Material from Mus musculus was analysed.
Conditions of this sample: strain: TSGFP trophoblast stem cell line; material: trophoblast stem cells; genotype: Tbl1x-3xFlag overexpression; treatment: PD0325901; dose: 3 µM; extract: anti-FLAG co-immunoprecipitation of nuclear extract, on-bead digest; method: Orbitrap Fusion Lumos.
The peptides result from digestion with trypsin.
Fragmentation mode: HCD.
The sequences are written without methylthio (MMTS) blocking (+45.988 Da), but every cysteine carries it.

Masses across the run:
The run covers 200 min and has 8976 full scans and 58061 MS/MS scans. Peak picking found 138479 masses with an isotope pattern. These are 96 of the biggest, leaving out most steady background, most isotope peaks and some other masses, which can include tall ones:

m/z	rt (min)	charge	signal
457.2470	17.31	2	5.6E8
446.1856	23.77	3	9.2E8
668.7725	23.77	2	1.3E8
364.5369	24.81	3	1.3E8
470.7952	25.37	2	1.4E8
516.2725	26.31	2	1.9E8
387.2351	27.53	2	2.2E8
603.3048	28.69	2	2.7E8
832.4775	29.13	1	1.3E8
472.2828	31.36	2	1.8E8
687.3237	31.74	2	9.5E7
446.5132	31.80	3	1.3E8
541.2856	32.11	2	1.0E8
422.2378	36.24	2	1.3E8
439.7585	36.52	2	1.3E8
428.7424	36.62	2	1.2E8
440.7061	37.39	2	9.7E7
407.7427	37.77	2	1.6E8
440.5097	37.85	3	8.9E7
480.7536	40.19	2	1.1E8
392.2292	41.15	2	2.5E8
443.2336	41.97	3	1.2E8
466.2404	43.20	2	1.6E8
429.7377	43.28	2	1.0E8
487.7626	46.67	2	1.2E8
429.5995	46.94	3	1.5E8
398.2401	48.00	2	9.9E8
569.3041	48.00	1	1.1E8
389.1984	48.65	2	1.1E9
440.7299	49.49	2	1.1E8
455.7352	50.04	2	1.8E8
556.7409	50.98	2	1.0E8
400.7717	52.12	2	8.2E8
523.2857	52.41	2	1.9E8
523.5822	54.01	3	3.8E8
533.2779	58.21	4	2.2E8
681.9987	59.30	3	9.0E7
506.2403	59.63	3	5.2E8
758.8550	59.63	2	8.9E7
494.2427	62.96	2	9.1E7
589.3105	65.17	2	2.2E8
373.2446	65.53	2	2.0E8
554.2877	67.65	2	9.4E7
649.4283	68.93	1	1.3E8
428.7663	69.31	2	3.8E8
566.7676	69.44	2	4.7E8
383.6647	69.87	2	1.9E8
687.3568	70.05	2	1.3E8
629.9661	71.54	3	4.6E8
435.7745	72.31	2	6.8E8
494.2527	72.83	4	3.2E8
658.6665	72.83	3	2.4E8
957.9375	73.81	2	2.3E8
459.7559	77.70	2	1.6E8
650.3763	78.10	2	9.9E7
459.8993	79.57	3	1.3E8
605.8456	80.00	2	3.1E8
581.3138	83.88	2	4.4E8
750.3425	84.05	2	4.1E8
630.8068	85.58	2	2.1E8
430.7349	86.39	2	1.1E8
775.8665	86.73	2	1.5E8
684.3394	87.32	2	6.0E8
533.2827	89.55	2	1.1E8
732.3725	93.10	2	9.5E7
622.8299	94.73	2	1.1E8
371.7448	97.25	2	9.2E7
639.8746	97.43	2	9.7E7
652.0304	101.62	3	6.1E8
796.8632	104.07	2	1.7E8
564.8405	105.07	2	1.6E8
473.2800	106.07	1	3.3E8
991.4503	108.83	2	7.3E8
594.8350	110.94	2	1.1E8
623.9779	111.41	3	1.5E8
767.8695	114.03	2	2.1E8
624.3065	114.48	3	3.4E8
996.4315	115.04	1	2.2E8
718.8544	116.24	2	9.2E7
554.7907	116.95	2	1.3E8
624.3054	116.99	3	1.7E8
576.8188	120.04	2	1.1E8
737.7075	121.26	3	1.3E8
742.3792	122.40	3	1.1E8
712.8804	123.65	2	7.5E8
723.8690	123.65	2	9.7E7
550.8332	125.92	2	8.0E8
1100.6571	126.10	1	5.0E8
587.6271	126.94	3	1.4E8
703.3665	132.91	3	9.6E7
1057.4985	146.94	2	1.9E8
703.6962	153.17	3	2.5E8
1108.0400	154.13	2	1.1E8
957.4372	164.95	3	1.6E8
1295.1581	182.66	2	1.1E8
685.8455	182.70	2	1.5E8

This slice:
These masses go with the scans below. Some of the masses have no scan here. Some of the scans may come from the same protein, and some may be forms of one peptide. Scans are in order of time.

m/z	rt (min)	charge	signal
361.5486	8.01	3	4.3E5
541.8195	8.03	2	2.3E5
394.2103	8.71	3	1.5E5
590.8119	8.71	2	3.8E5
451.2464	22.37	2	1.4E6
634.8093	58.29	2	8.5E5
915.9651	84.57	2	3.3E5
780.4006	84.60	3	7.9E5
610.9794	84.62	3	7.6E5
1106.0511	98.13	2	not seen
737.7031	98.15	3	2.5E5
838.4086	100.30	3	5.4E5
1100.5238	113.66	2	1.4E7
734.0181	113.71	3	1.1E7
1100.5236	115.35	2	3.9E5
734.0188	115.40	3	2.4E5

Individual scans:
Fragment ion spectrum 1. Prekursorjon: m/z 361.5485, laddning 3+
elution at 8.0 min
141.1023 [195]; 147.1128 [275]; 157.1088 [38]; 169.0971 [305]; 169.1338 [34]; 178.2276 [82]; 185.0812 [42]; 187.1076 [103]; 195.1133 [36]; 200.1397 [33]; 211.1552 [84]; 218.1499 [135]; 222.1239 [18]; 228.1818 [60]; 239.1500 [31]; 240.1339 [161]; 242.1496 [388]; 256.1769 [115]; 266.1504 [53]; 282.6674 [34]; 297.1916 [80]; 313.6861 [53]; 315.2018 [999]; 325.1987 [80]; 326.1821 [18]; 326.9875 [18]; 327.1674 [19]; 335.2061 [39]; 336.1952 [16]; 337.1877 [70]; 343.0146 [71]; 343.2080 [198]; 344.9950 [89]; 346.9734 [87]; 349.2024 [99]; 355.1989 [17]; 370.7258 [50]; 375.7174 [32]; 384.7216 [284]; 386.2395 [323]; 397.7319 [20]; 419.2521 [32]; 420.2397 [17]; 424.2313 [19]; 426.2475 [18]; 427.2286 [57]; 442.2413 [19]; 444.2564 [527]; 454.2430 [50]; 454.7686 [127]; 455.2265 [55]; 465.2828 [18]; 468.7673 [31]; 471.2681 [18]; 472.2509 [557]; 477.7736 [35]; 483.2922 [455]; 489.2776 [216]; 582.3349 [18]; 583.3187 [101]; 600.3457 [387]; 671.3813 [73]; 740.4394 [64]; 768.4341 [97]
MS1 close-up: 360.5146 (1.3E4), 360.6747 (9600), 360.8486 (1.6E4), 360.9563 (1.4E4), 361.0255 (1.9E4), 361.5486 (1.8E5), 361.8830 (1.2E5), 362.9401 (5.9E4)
Best match: RVSEKPAPAK
Reliability: 99%
Protein: DNA topoisomerase 2-alpha (Top2a, Q01320)
Ion assignments: 141.1023 -> int PA-CO, 147.1128 -> y1, 169.0971 -> int PA, 187.1076 -> int VS, 200.1397 -> y2-H2O, 218.1499 -> y2, 228.1818 -> a2, 239.1500 -> b2-NH3, 240.1339 -> int APA, 242.1496 -> y5 2+, 256.1769 -> b2, 266.1504 -> int PAP, 297.1916 -> y3-H2O, 315.2018 -> y3, 325.1987 -> b3-H2O, 326.1821 -> b3-NH3, 337.1877 -> int PAPA, 343.2080 -> b3, 349.2024 -> b6 2+, 355.1989 -> int EKP, 375.7174 -> b7-H2O 2+, 384.7216 -> b7 2+, 386.2395 -> y4, 444.2564 -> a4, 454.2430 -> b4-H2O, 455.2265 -> b4-NH3, 468.7673 -> b9 2+, 472.2509 -> b4, 483.2922 -> y5, 582.3349 -> b5-H2O, 583.3187 -> b5-NH3, 600.3457 -> b5, 740.4394 -> a7, 768.4341 -> b7

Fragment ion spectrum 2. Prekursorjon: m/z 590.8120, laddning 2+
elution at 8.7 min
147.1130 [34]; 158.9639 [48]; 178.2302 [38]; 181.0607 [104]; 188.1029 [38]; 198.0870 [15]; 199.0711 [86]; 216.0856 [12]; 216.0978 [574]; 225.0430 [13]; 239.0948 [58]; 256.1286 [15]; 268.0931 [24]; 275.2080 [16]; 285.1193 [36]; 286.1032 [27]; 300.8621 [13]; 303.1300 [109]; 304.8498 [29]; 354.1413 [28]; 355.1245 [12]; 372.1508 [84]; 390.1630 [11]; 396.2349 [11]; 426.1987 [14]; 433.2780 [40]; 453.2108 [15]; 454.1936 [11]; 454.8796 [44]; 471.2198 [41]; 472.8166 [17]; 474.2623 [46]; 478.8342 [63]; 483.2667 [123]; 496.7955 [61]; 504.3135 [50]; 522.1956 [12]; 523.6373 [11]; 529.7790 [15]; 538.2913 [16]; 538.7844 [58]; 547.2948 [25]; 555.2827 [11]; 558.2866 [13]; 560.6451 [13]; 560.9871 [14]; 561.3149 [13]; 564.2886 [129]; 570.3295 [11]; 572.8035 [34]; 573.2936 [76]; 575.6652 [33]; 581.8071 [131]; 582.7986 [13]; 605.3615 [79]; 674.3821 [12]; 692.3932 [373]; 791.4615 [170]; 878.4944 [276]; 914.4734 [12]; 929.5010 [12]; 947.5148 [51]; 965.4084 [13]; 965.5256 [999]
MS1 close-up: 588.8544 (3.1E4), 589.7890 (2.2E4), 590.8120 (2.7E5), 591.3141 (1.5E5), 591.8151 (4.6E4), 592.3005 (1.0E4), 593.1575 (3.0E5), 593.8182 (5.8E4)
Best match: SQSSVSTAGTKK
Reliability: 99%
Protein: DNA topoisomerase 2-alpha (Top2a, Q01320)
Ion assignments: 147.1130 -> y1, 188.1029 -> a2, 198.0870 -> b2-H2O, 199.0711 -> b2-NH3, 216.0978 -> b2, 275.2080 -> y2, 285.1193 -> b3-H2O, 286.1032 -> b3-NH3, 303.1300 -> b3, 372.1508 -> b4-H2O, 390.1630 -> b4, 396.2349 -> y8 2+, 433.2780 -> y4, 471.2198 -> b5-H2O, 474.2623 -> y10-H2O 2+, 483.2667 -> y10 2+, 504.3135 -> y5, 538.2913 -> y11-H2O 2+, 538.7844 -> y11-NH3 2+, 547.2948 -> y11 2+, 581.8071 -> precursor-H2O 2+, 605.3615 -> y6, 674.3821 -> y7-H2O, 692.3932 -> y7, 791.4615 -> y8, 878.4944 -> y9, 947.5148 -> y10-H2O, 965.5256 -> y10

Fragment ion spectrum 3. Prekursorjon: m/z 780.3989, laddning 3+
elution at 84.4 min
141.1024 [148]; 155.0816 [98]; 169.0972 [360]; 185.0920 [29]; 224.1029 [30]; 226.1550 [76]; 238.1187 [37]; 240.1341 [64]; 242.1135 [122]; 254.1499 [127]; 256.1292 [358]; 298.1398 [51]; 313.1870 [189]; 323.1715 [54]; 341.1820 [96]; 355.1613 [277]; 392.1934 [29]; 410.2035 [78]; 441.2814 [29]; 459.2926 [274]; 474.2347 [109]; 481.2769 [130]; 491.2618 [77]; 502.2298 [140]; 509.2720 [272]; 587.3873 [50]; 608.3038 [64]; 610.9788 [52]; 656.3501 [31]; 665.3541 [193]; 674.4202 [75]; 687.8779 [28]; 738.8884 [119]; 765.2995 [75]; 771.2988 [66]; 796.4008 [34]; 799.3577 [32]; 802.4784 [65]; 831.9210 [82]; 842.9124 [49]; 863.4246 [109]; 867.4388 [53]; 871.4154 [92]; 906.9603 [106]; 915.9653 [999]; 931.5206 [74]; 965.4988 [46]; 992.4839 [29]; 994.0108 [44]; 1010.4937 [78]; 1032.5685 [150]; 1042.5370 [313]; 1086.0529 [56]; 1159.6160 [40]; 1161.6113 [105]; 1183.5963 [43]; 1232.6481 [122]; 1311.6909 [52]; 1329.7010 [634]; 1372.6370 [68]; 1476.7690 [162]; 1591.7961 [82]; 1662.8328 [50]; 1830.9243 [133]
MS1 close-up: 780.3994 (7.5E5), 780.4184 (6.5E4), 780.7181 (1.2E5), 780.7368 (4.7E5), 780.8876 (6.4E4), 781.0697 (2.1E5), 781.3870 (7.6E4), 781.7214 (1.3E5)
Best match: PASPGVPAADFPAETEQSKPSKK
Reliability: 99%
Protein: DNA topoisomerase 2-alpha (Top2a, Q01320)
Ion assignments: 141.1024 -> a2, 155.0816 -> int PG, 169.0972 -> b2, 185.0920 -> int SP, 224.1029 -> int SPG-H2O, 226.1550 -> int KP, 238.1187 -> b3-H2O, 240.1341 -> int PAA, 242.1135 -> int SPG, 254.1499 -> int PGV, 256.1292 -> b3, 298.1398 -> int PAE, 313.1870 -> int SKP, 341.1820 -> int SPGV, 355.1613 -> int PAAD, 392.1934 -> b5-H2O, 410.2035 -> b5, 441.2814 -> y4-H2O, 459.2926 -> y4, 481.2769 -> a6, 491.2618 -> b6-H2O, 502.2298 -> int PAADF, 509.2720 -> b6, 587.3873 -> y5, 656.3501 -> y12-H2O 2+, 665.3541 -> y12 2+, 674.4202 -> y6, 738.8884 -> y13 2+, 796.4008 -> y14 2+, 802.4784 -> y7, 831.9210 -> y15 2+, 863.4246 -> b10, 867.4388 -> y16 2+, 906.9603 -> y17-H2O 2+, 915.9653 -> y17 2+, 931.5206 -> y8, 965.4988 -> y18 2+, 992.4839 -> b11-H2O, 994.0108 -> y19 2+, 1010.4937 -> b11, 1032.5685 -> y9, 1042.5370 -> y20 2+, 1086.0529 -> y21 2+, 1161.6113 -> y10, 1232.6481 -> y11, 1311.6909 -> y12-H2O, 1329.7010 -> y12, 1476.7690 -> y13, 1591.7961 -> y14, 1662.8328 -> y15, 1830.9243 -> y17

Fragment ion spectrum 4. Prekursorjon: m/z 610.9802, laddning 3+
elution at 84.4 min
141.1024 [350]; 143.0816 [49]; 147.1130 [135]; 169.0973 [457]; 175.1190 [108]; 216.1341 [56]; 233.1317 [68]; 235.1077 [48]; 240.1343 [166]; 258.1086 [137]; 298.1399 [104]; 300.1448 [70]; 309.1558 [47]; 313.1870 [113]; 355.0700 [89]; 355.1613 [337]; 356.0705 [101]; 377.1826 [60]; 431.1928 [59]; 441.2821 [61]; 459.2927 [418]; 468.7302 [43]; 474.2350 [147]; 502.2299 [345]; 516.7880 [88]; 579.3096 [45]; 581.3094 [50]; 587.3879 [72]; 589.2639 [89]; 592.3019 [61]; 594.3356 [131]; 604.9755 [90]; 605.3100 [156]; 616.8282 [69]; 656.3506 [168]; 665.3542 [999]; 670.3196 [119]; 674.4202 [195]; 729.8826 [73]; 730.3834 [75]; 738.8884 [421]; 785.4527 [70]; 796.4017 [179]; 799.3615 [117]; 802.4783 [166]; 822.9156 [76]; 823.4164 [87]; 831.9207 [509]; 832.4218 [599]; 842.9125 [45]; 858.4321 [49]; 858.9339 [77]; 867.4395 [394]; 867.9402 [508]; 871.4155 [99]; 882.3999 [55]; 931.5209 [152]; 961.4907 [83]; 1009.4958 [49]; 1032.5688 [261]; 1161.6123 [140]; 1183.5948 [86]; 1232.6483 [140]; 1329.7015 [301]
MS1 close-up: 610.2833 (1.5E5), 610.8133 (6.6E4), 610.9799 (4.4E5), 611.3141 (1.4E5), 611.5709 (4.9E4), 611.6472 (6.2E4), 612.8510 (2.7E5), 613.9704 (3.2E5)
Compared with scan 3, the neutral mass is about 508.26 Da lighter. The two peak together, so the shorter may have broken off the longer in the ion source. The peaks in common include scan 3's y10, y11, y12, y12 2+, y13 2+, y14 2+, y15 2+ and y16 2+. Shifted by that mass: scan 3's b10 to 355.1613 (b4 here), b11 to 502.2299 (b5 here).
Best match: PAADFPAETEQSKPSKK
Reliability: 99%
Protein: DNA topoisomerase 2-alpha (Top2a, Q01320)
Ion assignments: 141.1024 -> a2, 143.0816 -> int AA, 147.1130 -> y1, 169.0973 -> b2, 216.1341 -> int SK, 240.1343 -> b3, 258.1086 -> int EQ, 298.1399 -> int PAE, 313.1870 -> int SKP, 355.1613 -> b4, 431.1928 -> int ADFP, 441.2821 -> y4-H2O, 459.2927 -> y4, 474.2350 -> a5, 502.2299 -> b5, 516.7880 -> y9 2+, 581.3094 -> y10 2+, 587.3879 -> y5, 604.9755 -> precursor-H2O 3+, 605.3100 -> precursor-NH3 3+, 616.8282 -> y11 2+, 656.3506 -> y12-H2O 2+, 665.3542 -> y12 2+, 670.3196 -> b7, 674.4202 -> y6, 729.8826 -> y13-H2O 2+, 730.3834 -> y13-H2O 2+ 13C, 738.8884 -> y13 2+, 785.4527 -> y7-NH3, 796.4017 -> y14 2+, 799.3615 -> b8, 802.4783 -> y7, 822.9156 -> y15-H2O 2+, 823.4164 -> y15-H2O 2+ 13C, 831.9207 -> y15 2+, 832.4218 -> y15 2+ 13C, 842.9125 -> b16 2+, 858.4321 -> y16-H2O 2+, 858.9339 -> y16-NH3 2+, 867.4395 -> y16 2+, 867.9402 -> y16 2+ 13C, 882.3999 -> b9-H2O, 931.5209 -> y8, 1032.5688 -> y9, 1161.6123 -> y10, 1232.6483 -> y11, 1329.7015 -> y12

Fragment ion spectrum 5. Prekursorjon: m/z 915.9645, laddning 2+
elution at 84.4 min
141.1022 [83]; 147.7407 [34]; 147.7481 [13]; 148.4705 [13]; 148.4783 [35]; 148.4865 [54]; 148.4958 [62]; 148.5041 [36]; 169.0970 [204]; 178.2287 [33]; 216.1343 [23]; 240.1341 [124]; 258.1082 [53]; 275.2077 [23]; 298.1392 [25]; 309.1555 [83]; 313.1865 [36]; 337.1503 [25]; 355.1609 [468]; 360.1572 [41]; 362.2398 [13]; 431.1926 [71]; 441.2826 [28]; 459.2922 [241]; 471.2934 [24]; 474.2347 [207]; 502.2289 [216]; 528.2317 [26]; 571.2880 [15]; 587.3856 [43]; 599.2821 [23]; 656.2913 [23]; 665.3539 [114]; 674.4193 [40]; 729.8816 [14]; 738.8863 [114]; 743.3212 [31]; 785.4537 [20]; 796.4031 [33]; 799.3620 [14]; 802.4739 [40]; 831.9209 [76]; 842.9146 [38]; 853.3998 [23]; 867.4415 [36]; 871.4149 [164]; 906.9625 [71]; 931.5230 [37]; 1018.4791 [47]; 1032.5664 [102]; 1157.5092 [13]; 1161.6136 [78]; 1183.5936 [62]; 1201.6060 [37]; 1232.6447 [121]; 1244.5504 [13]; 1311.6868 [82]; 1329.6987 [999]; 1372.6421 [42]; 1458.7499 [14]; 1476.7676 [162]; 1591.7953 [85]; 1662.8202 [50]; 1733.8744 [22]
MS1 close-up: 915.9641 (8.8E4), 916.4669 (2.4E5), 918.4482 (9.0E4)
The same neutral mass as scan 4, in a different charge state and at about the same time. Recurring here: scan 4's y10, y11, y12, y12 2+, y13 2+, y14 2+, y15 2+ and y16 2+.
Best match: PAADFPAETEQSKPSKK
Reliability: 99%
Protein: DNA topoisomerase 2-alpha (Top2a, Q01320)
Ion assignments: 141.1022 -> a2, 169.0970 -> b2, 216.1343 -> int SK, 240.1341 -> b3, 258.1082 -> int EQ, 275.2077 -> y2, 298.1392 -> int PAE, 313.1865 -> int SKP, 337.1503 -> b4-H2O, 355.1609 -> b4, 360.1572 -> int DFP, 362.2398 -> y3, 431.1926 -> int ADFP, 441.2826 -> y4-H2O, 459.2922 -> y4, 474.2347 -> a5, 502.2289 -> b5, 528.2317 -> int PAETE, 571.2880 -> a6, 587.3856 -> y5, 599.2821 -> b6, 656.2913 -> int PAETEQ, 665.3539 -> y12 2+, 674.4193 -> y6, 729.8816 -> y13-H2O 2+, 738.8863 -> y13 2+, 785.4537 -> y7-NH3, 796.4031 -> y14 2+, 799.3620 -> b8, 802.4739 -> y7, 831.9209 -> y15 2+, 842.9146 -> b16 2+, 867.4415 -> y16 2+, 906.9625 -> precursor-H2O 2+, 931.5230 -> y8, 1032.5664 -> y9, 1157.5092 -> b11, 1161.6136 -> y10, 1232.6447 -> y11, 1244.5504 -> b12, 1311.6868 -> y12-H2O, 1329.6987 -> y12, 1372.6421 -> b13, 1458.7499 -> y13-H2O, 1476.7676 -> y13, 1591.7953 -> y14, 1662.8202 -> y15, 1733.8744 -> y16

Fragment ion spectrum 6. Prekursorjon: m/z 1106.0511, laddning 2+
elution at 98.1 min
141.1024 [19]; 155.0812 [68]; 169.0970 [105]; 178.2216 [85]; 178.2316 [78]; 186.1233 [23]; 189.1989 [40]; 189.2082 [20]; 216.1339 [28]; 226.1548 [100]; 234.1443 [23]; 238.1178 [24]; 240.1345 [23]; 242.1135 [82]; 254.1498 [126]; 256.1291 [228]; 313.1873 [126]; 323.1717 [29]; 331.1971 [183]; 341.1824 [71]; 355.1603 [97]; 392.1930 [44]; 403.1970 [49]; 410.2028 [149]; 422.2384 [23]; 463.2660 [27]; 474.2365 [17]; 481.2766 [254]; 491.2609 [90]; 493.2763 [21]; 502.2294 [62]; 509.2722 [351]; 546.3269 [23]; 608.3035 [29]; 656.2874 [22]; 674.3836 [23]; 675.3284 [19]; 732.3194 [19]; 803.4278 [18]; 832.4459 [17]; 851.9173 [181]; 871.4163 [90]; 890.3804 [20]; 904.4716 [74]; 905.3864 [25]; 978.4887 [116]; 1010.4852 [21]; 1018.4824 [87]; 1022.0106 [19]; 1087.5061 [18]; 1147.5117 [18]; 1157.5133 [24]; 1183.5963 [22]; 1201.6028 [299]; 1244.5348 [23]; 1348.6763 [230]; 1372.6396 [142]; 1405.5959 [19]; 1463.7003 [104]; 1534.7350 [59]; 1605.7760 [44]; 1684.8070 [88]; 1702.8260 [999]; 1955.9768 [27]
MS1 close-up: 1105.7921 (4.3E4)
Against scan 3, this peptide measures about 128.09 Da lighter. Recurring here: that scan's b2, b3, b5, b6 and b11. Shifted by that mass: that scan's y4 to 331.1971 (y3 here), y6 to 546.3269 (y5 here), y7 to 674.3836 (y6 here), y8 to 803.4278 (y7 here), y9 to 904.4716 (y8 here).
Best match: PASPGVPAADFPAETEQSKPSK
Reliability: 99%
Protein: DNA topoisomerase 2-alpha (Top2a, Q01320)
Ion assignments: 141.1024 -> a2, 155.0812 -> int PG, 169.0970 -> b2, 216.1339 -> y2-H2O, 226.1548 -> int KP, 234.1443 -> y2, 238.1178 -> b3-H2O, 240.1345 -> int PAA, 242.1135 -> int SPG, 254.1498 -> int PGV, 256.1291 -> b3, 313.1873 -> y3-H2O, 331.1971 -> y3, 341.1824 -> int SPGV, 355.1603 -> int PAAD, 392.1930 -> b5-H2O, 410.2028 -> b5, 422.2384 -> int PGVPA, 481.2766 -> a6, 491.2609 -> b6-H2O, 493.2763 -> int PGVPAA, 502.2294 -> int PAADF, 509.2722 -> b6, 546.3269 -> y5, 656.2874 -> int PAETEQ, 674.3836 -> y6, 803.4278 -> y7, 851.9173 -> y16 2+, 904.4716 -> y8, 978.4887 -> y19 2+, 1010.4852 -> b11, 1022.0106 -> y20 2+, 1183.5963 -> y11-H2O, 1201.6028 -> y11, 1348.6763 -> y12, 1463.7003 -> y13, 1534.7350 -> y14, 1605.7760 -> y15, 1684.8070 -> y16-H2O, 1702.8260 -> y16, 1955.9768 -> y19

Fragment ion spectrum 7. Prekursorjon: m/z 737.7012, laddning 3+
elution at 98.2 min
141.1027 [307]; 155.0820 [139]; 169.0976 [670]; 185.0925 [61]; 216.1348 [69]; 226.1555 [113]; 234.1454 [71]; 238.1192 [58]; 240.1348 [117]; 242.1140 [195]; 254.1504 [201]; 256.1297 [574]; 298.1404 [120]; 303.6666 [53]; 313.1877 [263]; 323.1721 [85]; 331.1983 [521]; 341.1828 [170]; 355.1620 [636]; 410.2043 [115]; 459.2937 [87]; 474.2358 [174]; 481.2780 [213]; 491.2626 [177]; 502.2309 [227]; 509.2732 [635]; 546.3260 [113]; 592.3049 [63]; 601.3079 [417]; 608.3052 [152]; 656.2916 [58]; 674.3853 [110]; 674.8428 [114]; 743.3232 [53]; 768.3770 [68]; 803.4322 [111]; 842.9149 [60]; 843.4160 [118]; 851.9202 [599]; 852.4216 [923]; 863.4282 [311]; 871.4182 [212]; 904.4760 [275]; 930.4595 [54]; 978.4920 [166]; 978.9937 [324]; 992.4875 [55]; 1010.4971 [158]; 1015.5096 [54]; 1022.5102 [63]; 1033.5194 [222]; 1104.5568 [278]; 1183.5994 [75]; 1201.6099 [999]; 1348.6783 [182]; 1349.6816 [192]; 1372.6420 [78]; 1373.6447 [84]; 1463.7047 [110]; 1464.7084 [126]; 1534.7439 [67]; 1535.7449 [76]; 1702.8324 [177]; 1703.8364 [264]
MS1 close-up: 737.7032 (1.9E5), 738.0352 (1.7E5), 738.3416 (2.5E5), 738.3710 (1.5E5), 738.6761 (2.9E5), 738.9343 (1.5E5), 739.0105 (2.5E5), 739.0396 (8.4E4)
The same neutral mass as scan 6, in a different charge state and at about the same time. Recurring here: scan 6's y8, y11, y12, y13, y14, y16, y16 2+ and y19 2+.
Best match: PASPGVPAADFPAETEQSKPSK
Reliability: 99%
Protein: DNA topoisomerase 2-alpha (Top2a, Q01320)
Ion assignments: 141.1027 -> a2, 155.0820 -> int PG, 169.0976 -> b2, 185.0925 -> int SP, 216.1348 -> y2-H2O, 226.1555 -> int KP, 234.1454 -> y2, 238.1192 -> b3-H2O, 240.1348 -> int PAA, 242.1140 -> int SPG, 254.1504 -> int PGV, 256.1297 -> b3, 298.1404 -> int PAE, 313.1877 -> y3-H2O, 331.1983 -> y3, 341.1828 -> int SPGV, 355.1620 -> int PAAD, 410.2043 -> b5, 459.2937 -> y4, 481.2780 -> a6, 491.2626 -> b6-H2O, 502.2309 -> int PAADF, 509.2732 -> b6, 546.3260 -> y5, 592.3049 -> y11-H2O 2+, 601.3079 -> y11 2+, 656.2916 -> int PAETEQ, 674.3853 -> y6, 674.8428 -> y12 2+, 803.4322 -> y7, 842.9149 -> y16-H2O 2+, 843.4160 -> y16-H2O 2+ 13C, 851.9202 -> y16 2+, 852.4216 -> y16 2+ 13C, 863.4282 -> b10, 904.4760 -> y8, 978.4920 -> y19 2+, 978.9937 -> y19 2+ 13C, 992.4875 -> b11-H2O, 1010.4971 -> b11, 1015.5096 -> y9-H2O, 1033.5194 -> y9, 1104.5568 -> y10, 1183.5994 -> y11-H2O, 1201.6099 -> y11, 1348.6783 -> y12, 1349.6816 -> y12 13C, 1463.7047 -> y13, 1464.7084 -> y13 13C, 1534.7439 -> y14, 1535.7449 -> y14 13C, 1702.8324 -> y16, 1703.8364 -> y16 13C

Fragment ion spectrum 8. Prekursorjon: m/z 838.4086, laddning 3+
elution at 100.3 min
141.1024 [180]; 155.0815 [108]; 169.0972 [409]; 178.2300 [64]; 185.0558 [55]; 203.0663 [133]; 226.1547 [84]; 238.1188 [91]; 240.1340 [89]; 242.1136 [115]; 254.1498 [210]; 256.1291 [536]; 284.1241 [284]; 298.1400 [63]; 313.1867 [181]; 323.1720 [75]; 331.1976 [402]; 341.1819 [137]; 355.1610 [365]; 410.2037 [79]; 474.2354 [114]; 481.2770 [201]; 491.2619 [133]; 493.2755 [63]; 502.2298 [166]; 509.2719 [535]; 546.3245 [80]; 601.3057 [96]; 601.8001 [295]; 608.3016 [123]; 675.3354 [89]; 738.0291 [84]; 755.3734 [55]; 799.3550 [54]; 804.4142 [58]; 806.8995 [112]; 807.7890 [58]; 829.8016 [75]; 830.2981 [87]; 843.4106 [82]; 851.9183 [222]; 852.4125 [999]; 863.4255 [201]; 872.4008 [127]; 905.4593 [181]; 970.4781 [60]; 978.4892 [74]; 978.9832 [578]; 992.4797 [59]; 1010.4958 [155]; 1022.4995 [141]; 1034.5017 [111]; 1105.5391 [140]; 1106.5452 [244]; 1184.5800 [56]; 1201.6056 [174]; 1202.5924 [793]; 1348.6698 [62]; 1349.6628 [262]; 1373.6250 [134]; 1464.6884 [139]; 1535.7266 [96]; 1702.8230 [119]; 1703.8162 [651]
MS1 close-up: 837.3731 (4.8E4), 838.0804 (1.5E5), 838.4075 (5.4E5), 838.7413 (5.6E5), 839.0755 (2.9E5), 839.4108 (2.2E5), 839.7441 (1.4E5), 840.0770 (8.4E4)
Compared with scan 6, the neutral mass is about 302.12 Da heavier. Shared peaks include scan 6's y3 and y5. Moved by the same mass: scan 6's y7 to 1105.5391 (y10 here).
Best match: DSVPASPGVPAADFPAETEQ[Deamidated]SKPSK
Reliability: 95%
Protein: DNA topoisomerase 2-alpha (Top2a, Q01320)
Ion assignments: 141.1024 -> int PA-CO, 155.0815 -> int PG, 169.0972 -> int PA, 185.0558 -> b2-H2O, 203.0663 -> b2, 226.1547 -> int KP, 238.1188 -> int PAS-H2O, 240.1340 -> int PAA, 242.1136 -> int SPG, 254.1498 -> int PGV, 256.1291 -> int PAS, 284.1241 -> b3-H2O, 298.1400 -> int PAE, 313.1867 -> y3-H2O, 331.1976 -> y3, 341.1819 -> int SPGV, 355.1610 -> int PAAD, 410.2037 -> int PASPG, 493.2755 -> int PGVPAA, 502.2298 -> int PAADF, 509.2719 -> int PASPGV, 546.3245 -> y5, 601.8001 -> y11 2+, 675.3354 -> y12 2+, 738.0291 -> y22 3+, 804.4142 -> y7, 843.4106 -> y16-H2O 2+, 852.4125 -> y16 2+, 905.4593 -> y8, 970.4781 -> y19-NH3 2+, 978.4892 -> b11, 978.9832 -> y19 2+, 1022.4995 -> y20 2+, 1034.5017 -> y9, 1105.5391 -> y10, 1106.5452 -> y22 2+, 1184.5800 -> y11-H2O, 1202.5924 -> y11, 1349.6628 -> y12, 1464.6884 -> y13, 1535.7266 -> y14, 1703.8162 -> y16

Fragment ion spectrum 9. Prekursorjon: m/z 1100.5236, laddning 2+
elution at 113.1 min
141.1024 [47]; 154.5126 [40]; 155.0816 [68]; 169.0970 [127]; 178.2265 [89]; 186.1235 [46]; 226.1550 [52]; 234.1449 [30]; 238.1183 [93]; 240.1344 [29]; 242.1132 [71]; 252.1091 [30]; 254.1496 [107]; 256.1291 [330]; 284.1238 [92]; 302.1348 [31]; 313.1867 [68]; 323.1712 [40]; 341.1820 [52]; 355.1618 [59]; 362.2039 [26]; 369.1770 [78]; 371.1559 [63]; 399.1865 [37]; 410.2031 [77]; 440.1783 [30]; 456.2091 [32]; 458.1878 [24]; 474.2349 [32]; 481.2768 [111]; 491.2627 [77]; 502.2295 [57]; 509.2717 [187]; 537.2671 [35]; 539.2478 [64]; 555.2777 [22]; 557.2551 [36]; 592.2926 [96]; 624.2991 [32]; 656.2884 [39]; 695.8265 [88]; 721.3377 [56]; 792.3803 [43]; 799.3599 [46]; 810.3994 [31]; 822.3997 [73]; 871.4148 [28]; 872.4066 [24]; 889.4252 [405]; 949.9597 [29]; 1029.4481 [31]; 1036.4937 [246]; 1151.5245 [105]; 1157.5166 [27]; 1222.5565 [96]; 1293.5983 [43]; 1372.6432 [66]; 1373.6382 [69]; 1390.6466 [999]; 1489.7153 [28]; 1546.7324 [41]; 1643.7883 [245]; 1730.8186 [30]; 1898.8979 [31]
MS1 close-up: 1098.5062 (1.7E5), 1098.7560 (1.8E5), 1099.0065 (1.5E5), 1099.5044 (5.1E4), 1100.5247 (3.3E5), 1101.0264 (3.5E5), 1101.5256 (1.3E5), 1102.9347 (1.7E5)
Compared with scan 8, this peptide measures about 313.17 Da lighter. Shifted by that mass: scan 8's y8 to 592.2926 (y5 here), y9 to 721.3377 (y6 here), y10 to 792.3803 (y7 here), y11 to 889.4252 (y8 here), y12 to 1036.4937 (y9 here).
Best match: DSVPASPGVPAADFPAETEQSK
Reliability: 99%
Protein: DNA topoisomerase 2-alpha (Top2a, Q01320)
Ion assignments: 141.1024 -> int PA-CO, 155.0816 -> int PG, 169.0970 -> int PA, 234.1449 -> y2, 238.1183 -> int PAS-H2O, 240.1344 -> int PAA, 242.1132 -> int SPG, 254.1496 -> int PGV, 256.1291 -> int PAS, 284.1238 -> b3-H2O, 302.1348 -> b3, 341.1820 -> int SPGV, 355.1618 -> int PAAD, 362.2039 -> y3, 399.1865 -> b4, 410.2031 -> int PASPG, 502.2295 -> int PAADF, 509.2717 -> int PASPGV, 539.2478 -> b6-H2O, 557.2551 -> b6, 592.2926 -> y5, 656.2884 -> int PAETEQ, 695.8265 -> y13 2+, 721.3377 -> y6, 792.3803 -> y7, 810.3994 -> b9, 822.3997 -> y16 2+, 871.4148 -> y8-H2O, 872.4066 -> y8-NH3, 889.4252 -> y8, 949.9597 -> y19 2+, 1036.4937 -> y9, 1151.5245 -> y10, 1222.5565 -> y11, 1293.5983 -> y12, 1372.6432 -> y13-H2O, 1373.6382 -> y13-H2O 13C, 1390.6466 -> y13, 1489.7153 -> y14, 1546.7324 -> y15, 1643.7883 -> y16, 1730.8186 -> y17, 1898.8979 -> y19

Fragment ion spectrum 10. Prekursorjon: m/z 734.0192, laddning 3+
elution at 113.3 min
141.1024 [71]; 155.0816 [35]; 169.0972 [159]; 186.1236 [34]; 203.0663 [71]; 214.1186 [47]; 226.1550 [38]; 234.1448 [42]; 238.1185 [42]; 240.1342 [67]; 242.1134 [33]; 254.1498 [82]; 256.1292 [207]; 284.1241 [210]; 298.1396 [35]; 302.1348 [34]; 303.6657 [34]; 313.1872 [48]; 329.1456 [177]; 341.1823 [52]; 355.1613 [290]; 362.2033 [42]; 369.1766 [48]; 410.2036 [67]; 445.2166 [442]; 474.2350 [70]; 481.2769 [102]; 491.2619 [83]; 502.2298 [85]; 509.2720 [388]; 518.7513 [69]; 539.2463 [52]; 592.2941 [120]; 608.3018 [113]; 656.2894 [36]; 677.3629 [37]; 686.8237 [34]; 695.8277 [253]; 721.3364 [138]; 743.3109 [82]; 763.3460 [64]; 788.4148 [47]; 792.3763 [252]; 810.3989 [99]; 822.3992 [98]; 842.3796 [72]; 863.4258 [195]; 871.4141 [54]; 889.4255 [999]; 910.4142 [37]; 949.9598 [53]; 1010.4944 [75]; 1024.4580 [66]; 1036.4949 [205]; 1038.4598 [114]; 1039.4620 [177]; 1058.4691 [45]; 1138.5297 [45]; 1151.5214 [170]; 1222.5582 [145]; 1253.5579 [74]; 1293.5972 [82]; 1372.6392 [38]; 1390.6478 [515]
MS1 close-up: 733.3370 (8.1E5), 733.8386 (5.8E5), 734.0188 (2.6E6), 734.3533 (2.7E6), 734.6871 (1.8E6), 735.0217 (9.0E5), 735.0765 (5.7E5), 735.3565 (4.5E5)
Same neutral mass as scan 9, at another charge and at about the same time. Shared peaks include that scan's y9, y10, y11, y12, y13, y13 2+, y16 2+ and y19 2+.
Best match: DSVPASPGVPAADFPAETEQSK
Reliability: 99%
Protein: DNA topoisomerase 2-alpha (Top2a, Q01320)
Ion assignments: 141.1024 -> int PA-CO, 155.0816 -> int PG, 169.0972 -> int PA, 203.0663 -> b2, 234.1448 -> y2, 238.1185 -> int PAS-H2O, 240.1342 -> int PAA, 242.1134 -> int SPG, 254.1498 -> int PGV, 256.1292 -> int PAS, 284.1241 -> b3-H2O, 298.1396 -> int PAE, 302.1348 -> b3, 341.1823 -> int SPGV, 355.1613 -> int PAAD, 362.2033 -> y3, 410.2036 -> int PASPG, 445.2166 -> y8 2+, 502.2298 -> int PAADF, 509.2720 -> int PASPGV, 518.7513 -> y9 2+, 539.2463 -> b6-H2O, 592.2941 -> y5, 656.2894 -> int PAETEQ, 686.8237 -> y13-H2O 2+, 695.8277 -> y13 2+, 721.3364 -> y6, 792.3763 -> y7, 810.3989 -> b9, 822.3992 -> y16 2+, 871.4141 -> y8-H2O, 889.4255 -> y8, 949.9598 -> y19 2+, 1036.4949 -> y9, 1151.5214 -> y10, 1222.5582 -> y11, 1293.5972 -> y12, 1372.6392 -> y13-H2O, 1390.6478 -> y13

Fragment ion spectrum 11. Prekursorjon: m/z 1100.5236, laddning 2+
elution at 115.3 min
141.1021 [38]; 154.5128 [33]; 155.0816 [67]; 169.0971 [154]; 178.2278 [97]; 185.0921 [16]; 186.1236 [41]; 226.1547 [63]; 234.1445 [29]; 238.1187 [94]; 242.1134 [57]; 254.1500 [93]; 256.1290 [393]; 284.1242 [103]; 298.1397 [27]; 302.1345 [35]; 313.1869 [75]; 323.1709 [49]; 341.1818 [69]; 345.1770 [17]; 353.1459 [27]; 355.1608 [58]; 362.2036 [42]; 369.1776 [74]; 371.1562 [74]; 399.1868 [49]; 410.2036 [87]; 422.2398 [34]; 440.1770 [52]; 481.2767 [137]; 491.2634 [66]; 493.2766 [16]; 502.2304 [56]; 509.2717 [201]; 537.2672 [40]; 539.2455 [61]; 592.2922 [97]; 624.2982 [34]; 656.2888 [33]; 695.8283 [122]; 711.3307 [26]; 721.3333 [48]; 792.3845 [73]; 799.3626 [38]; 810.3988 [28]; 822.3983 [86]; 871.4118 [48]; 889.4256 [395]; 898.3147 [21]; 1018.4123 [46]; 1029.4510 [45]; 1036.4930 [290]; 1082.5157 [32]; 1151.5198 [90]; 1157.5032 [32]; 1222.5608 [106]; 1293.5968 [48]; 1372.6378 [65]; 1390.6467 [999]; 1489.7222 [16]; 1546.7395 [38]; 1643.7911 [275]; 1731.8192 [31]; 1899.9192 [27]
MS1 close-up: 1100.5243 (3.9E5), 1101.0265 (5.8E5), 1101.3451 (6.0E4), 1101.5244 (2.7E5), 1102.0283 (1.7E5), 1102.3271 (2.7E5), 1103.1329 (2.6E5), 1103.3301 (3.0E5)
Same precursor as scan 9, but 2 min later. Shared peaks include that scan's y11, y12, y13, y13 2+, y14, y15, y16 and y16 2+.
Best match: DSVPASPGVPAADFPAETEQSK
Reliability: 99%
Protein: DNA topoisomerase 2-alpha (Top2a, Q01320)
Ion assignments: 141.1021 -> int PA-CO, 155.0816 -> int PG, 169.0971 -> int PA, 185.0921 -> int SP, 234.1445 -> y2, 238.1187 -> int PAS-H2O, 242.1134 -> int SPG, 254.1500 -> int PGV, 256.1290 -> int PAS, 284.1242 -> b3-H2O, 298.1397 -> int PAE, 302.1345 -> b3, 341.1818 -> int SPGV, 345.1770 -> y3-NH3, 355.1608 -> int PAAD, 362.2036 -> y3, 399.1868 -> b4, 410.2036 -> int PASPG, 422.2398 -> int PGVPA, 493.2766 -> int PGVPAA, 502.2304 -> int PAADF, 509.2717 -> int PASPGV, 539.2455 -> b6-H2O, 592.2922 -> y5, 656.2888 -> int PAETEQ, 695.8283 -> y13 2+, 711.3307 -> b8, 721.3333 -> y6, 810.3988 -> b9, 822.3983 -> y16 2+, 871.4118 -> y8-H2O, 889.4256 -> y8, 1036.4930 -> y9, 1151.5198 -> y10, 1222.5608 -> y11, 1293.5968 -> y12, 1372.6378 -> y13-H2O, 1390.6467 -> y13, 1489.7222 -> y14, 1546.7395 -> y15, 1643.7911 -> y16

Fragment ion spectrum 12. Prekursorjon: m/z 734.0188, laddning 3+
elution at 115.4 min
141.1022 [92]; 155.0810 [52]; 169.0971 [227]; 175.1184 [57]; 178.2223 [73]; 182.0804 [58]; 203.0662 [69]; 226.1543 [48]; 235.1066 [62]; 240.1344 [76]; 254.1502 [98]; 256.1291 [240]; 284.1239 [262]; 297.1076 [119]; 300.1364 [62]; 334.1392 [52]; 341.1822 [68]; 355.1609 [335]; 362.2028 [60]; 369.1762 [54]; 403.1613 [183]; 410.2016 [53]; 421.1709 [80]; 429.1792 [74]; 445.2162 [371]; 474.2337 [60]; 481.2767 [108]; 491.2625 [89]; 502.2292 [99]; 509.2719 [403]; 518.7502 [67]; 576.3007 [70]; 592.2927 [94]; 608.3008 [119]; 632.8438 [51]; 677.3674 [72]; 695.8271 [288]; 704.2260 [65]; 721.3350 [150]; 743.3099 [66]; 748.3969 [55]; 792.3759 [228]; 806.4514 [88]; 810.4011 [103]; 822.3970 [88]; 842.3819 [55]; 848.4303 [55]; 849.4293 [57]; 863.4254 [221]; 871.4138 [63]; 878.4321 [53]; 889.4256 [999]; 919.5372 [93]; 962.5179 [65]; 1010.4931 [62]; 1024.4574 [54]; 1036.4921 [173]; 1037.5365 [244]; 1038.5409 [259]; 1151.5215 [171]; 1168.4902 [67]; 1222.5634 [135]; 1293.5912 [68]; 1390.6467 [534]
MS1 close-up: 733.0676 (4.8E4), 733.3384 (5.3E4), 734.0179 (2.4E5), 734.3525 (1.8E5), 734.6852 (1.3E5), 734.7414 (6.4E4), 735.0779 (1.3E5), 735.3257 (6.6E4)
The same precursor as scan 10, but 2 min later. The peaks in common include scan 10's y9, y9 2+, y10, y11, y12, y13, y13 2+ and y16 2+.
Best match: DSVPASPGVPAADFPAETEQSK
Reliability: 99%
Protein: DNA topoisomerase 2-alpha (Top2a, Q01320)
Ion assignments: 141.1022 -> int PA-CO, 155.0810 -> int PG, 169.0971 -> int PA, 203.0662 -> b2, 240.1344 -> int PAA, 254.1502 -> int PGV, 256.1291 -> int PAS, 284.1239 -> b3-H2O, 334.1392 -> int ADF, 341.1822 -> int SPGV, 355.1609 -> int PAAD, 362.2028 -> y3, 410.2016 -> int PASPG, 445.2162 -> y8 2+, 502.2292 -> int PAADF, 509.2719 -> int PASPGV, 518.7502 -> y9 2+, 592.2927 -> y5, 695.8271 -> y13 2+, 721.3350 -> y6, 792.3759 -> y7, 810.4011 -> b9, 822.3970 -> y16 2+, 871.4138 -> y8-H2O, 889.4256 -> y8, 1036.4921 -> y9, 1151.5215 -> y10, 1222.5634 -> y11, 1293.5912 -> y12, 1390.6467 -> y13

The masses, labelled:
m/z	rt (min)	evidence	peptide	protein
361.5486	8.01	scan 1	RVSEKPAPAK	Top2a
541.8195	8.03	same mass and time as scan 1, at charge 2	RVSEKPAPAK	Top2a
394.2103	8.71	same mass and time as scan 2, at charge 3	SQSSVSTAGTKK	Top2a
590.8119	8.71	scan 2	SQSSVSTAGTKK	Top2a
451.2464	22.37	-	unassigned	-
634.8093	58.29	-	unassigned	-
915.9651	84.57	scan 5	PAADFPAETEQSKPSKK	Top2a
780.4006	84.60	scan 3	PASPGVPAADFPAETEQSKPSKK	Top2a
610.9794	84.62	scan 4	PAADFPAETEQSKPSKK	Top2a
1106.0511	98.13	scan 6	PASPGVPAADFPAETEQSKPSK	Top2a
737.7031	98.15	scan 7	PASPGVPAADFPAETEQSKPSK	Top2a
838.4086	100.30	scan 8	DSVPASPGVPAADFPAETEQ[Deamidated]SKPSK	Top2a
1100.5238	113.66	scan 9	DSVPASPGVPAADFPAETEQSK	Top2a
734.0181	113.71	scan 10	DSVPASPGVPAADFPAETEQSK	Top2a
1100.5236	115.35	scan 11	DSVPASPGVPAADFPAETEQSK	Top2a
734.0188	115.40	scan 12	DSVPASPGVPAADFPAETEQSK	Top2a

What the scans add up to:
- Scans 1, 2, 3, 4, 5, 6, 7, 8, 9, 10, 11 and 12: 7 peptides of DNA topoisomerase 2-alpha (Top2a, Q01320). These scans cover residues 1383-1408, 1419-1430 and 1446-1455 of its 1528 residues.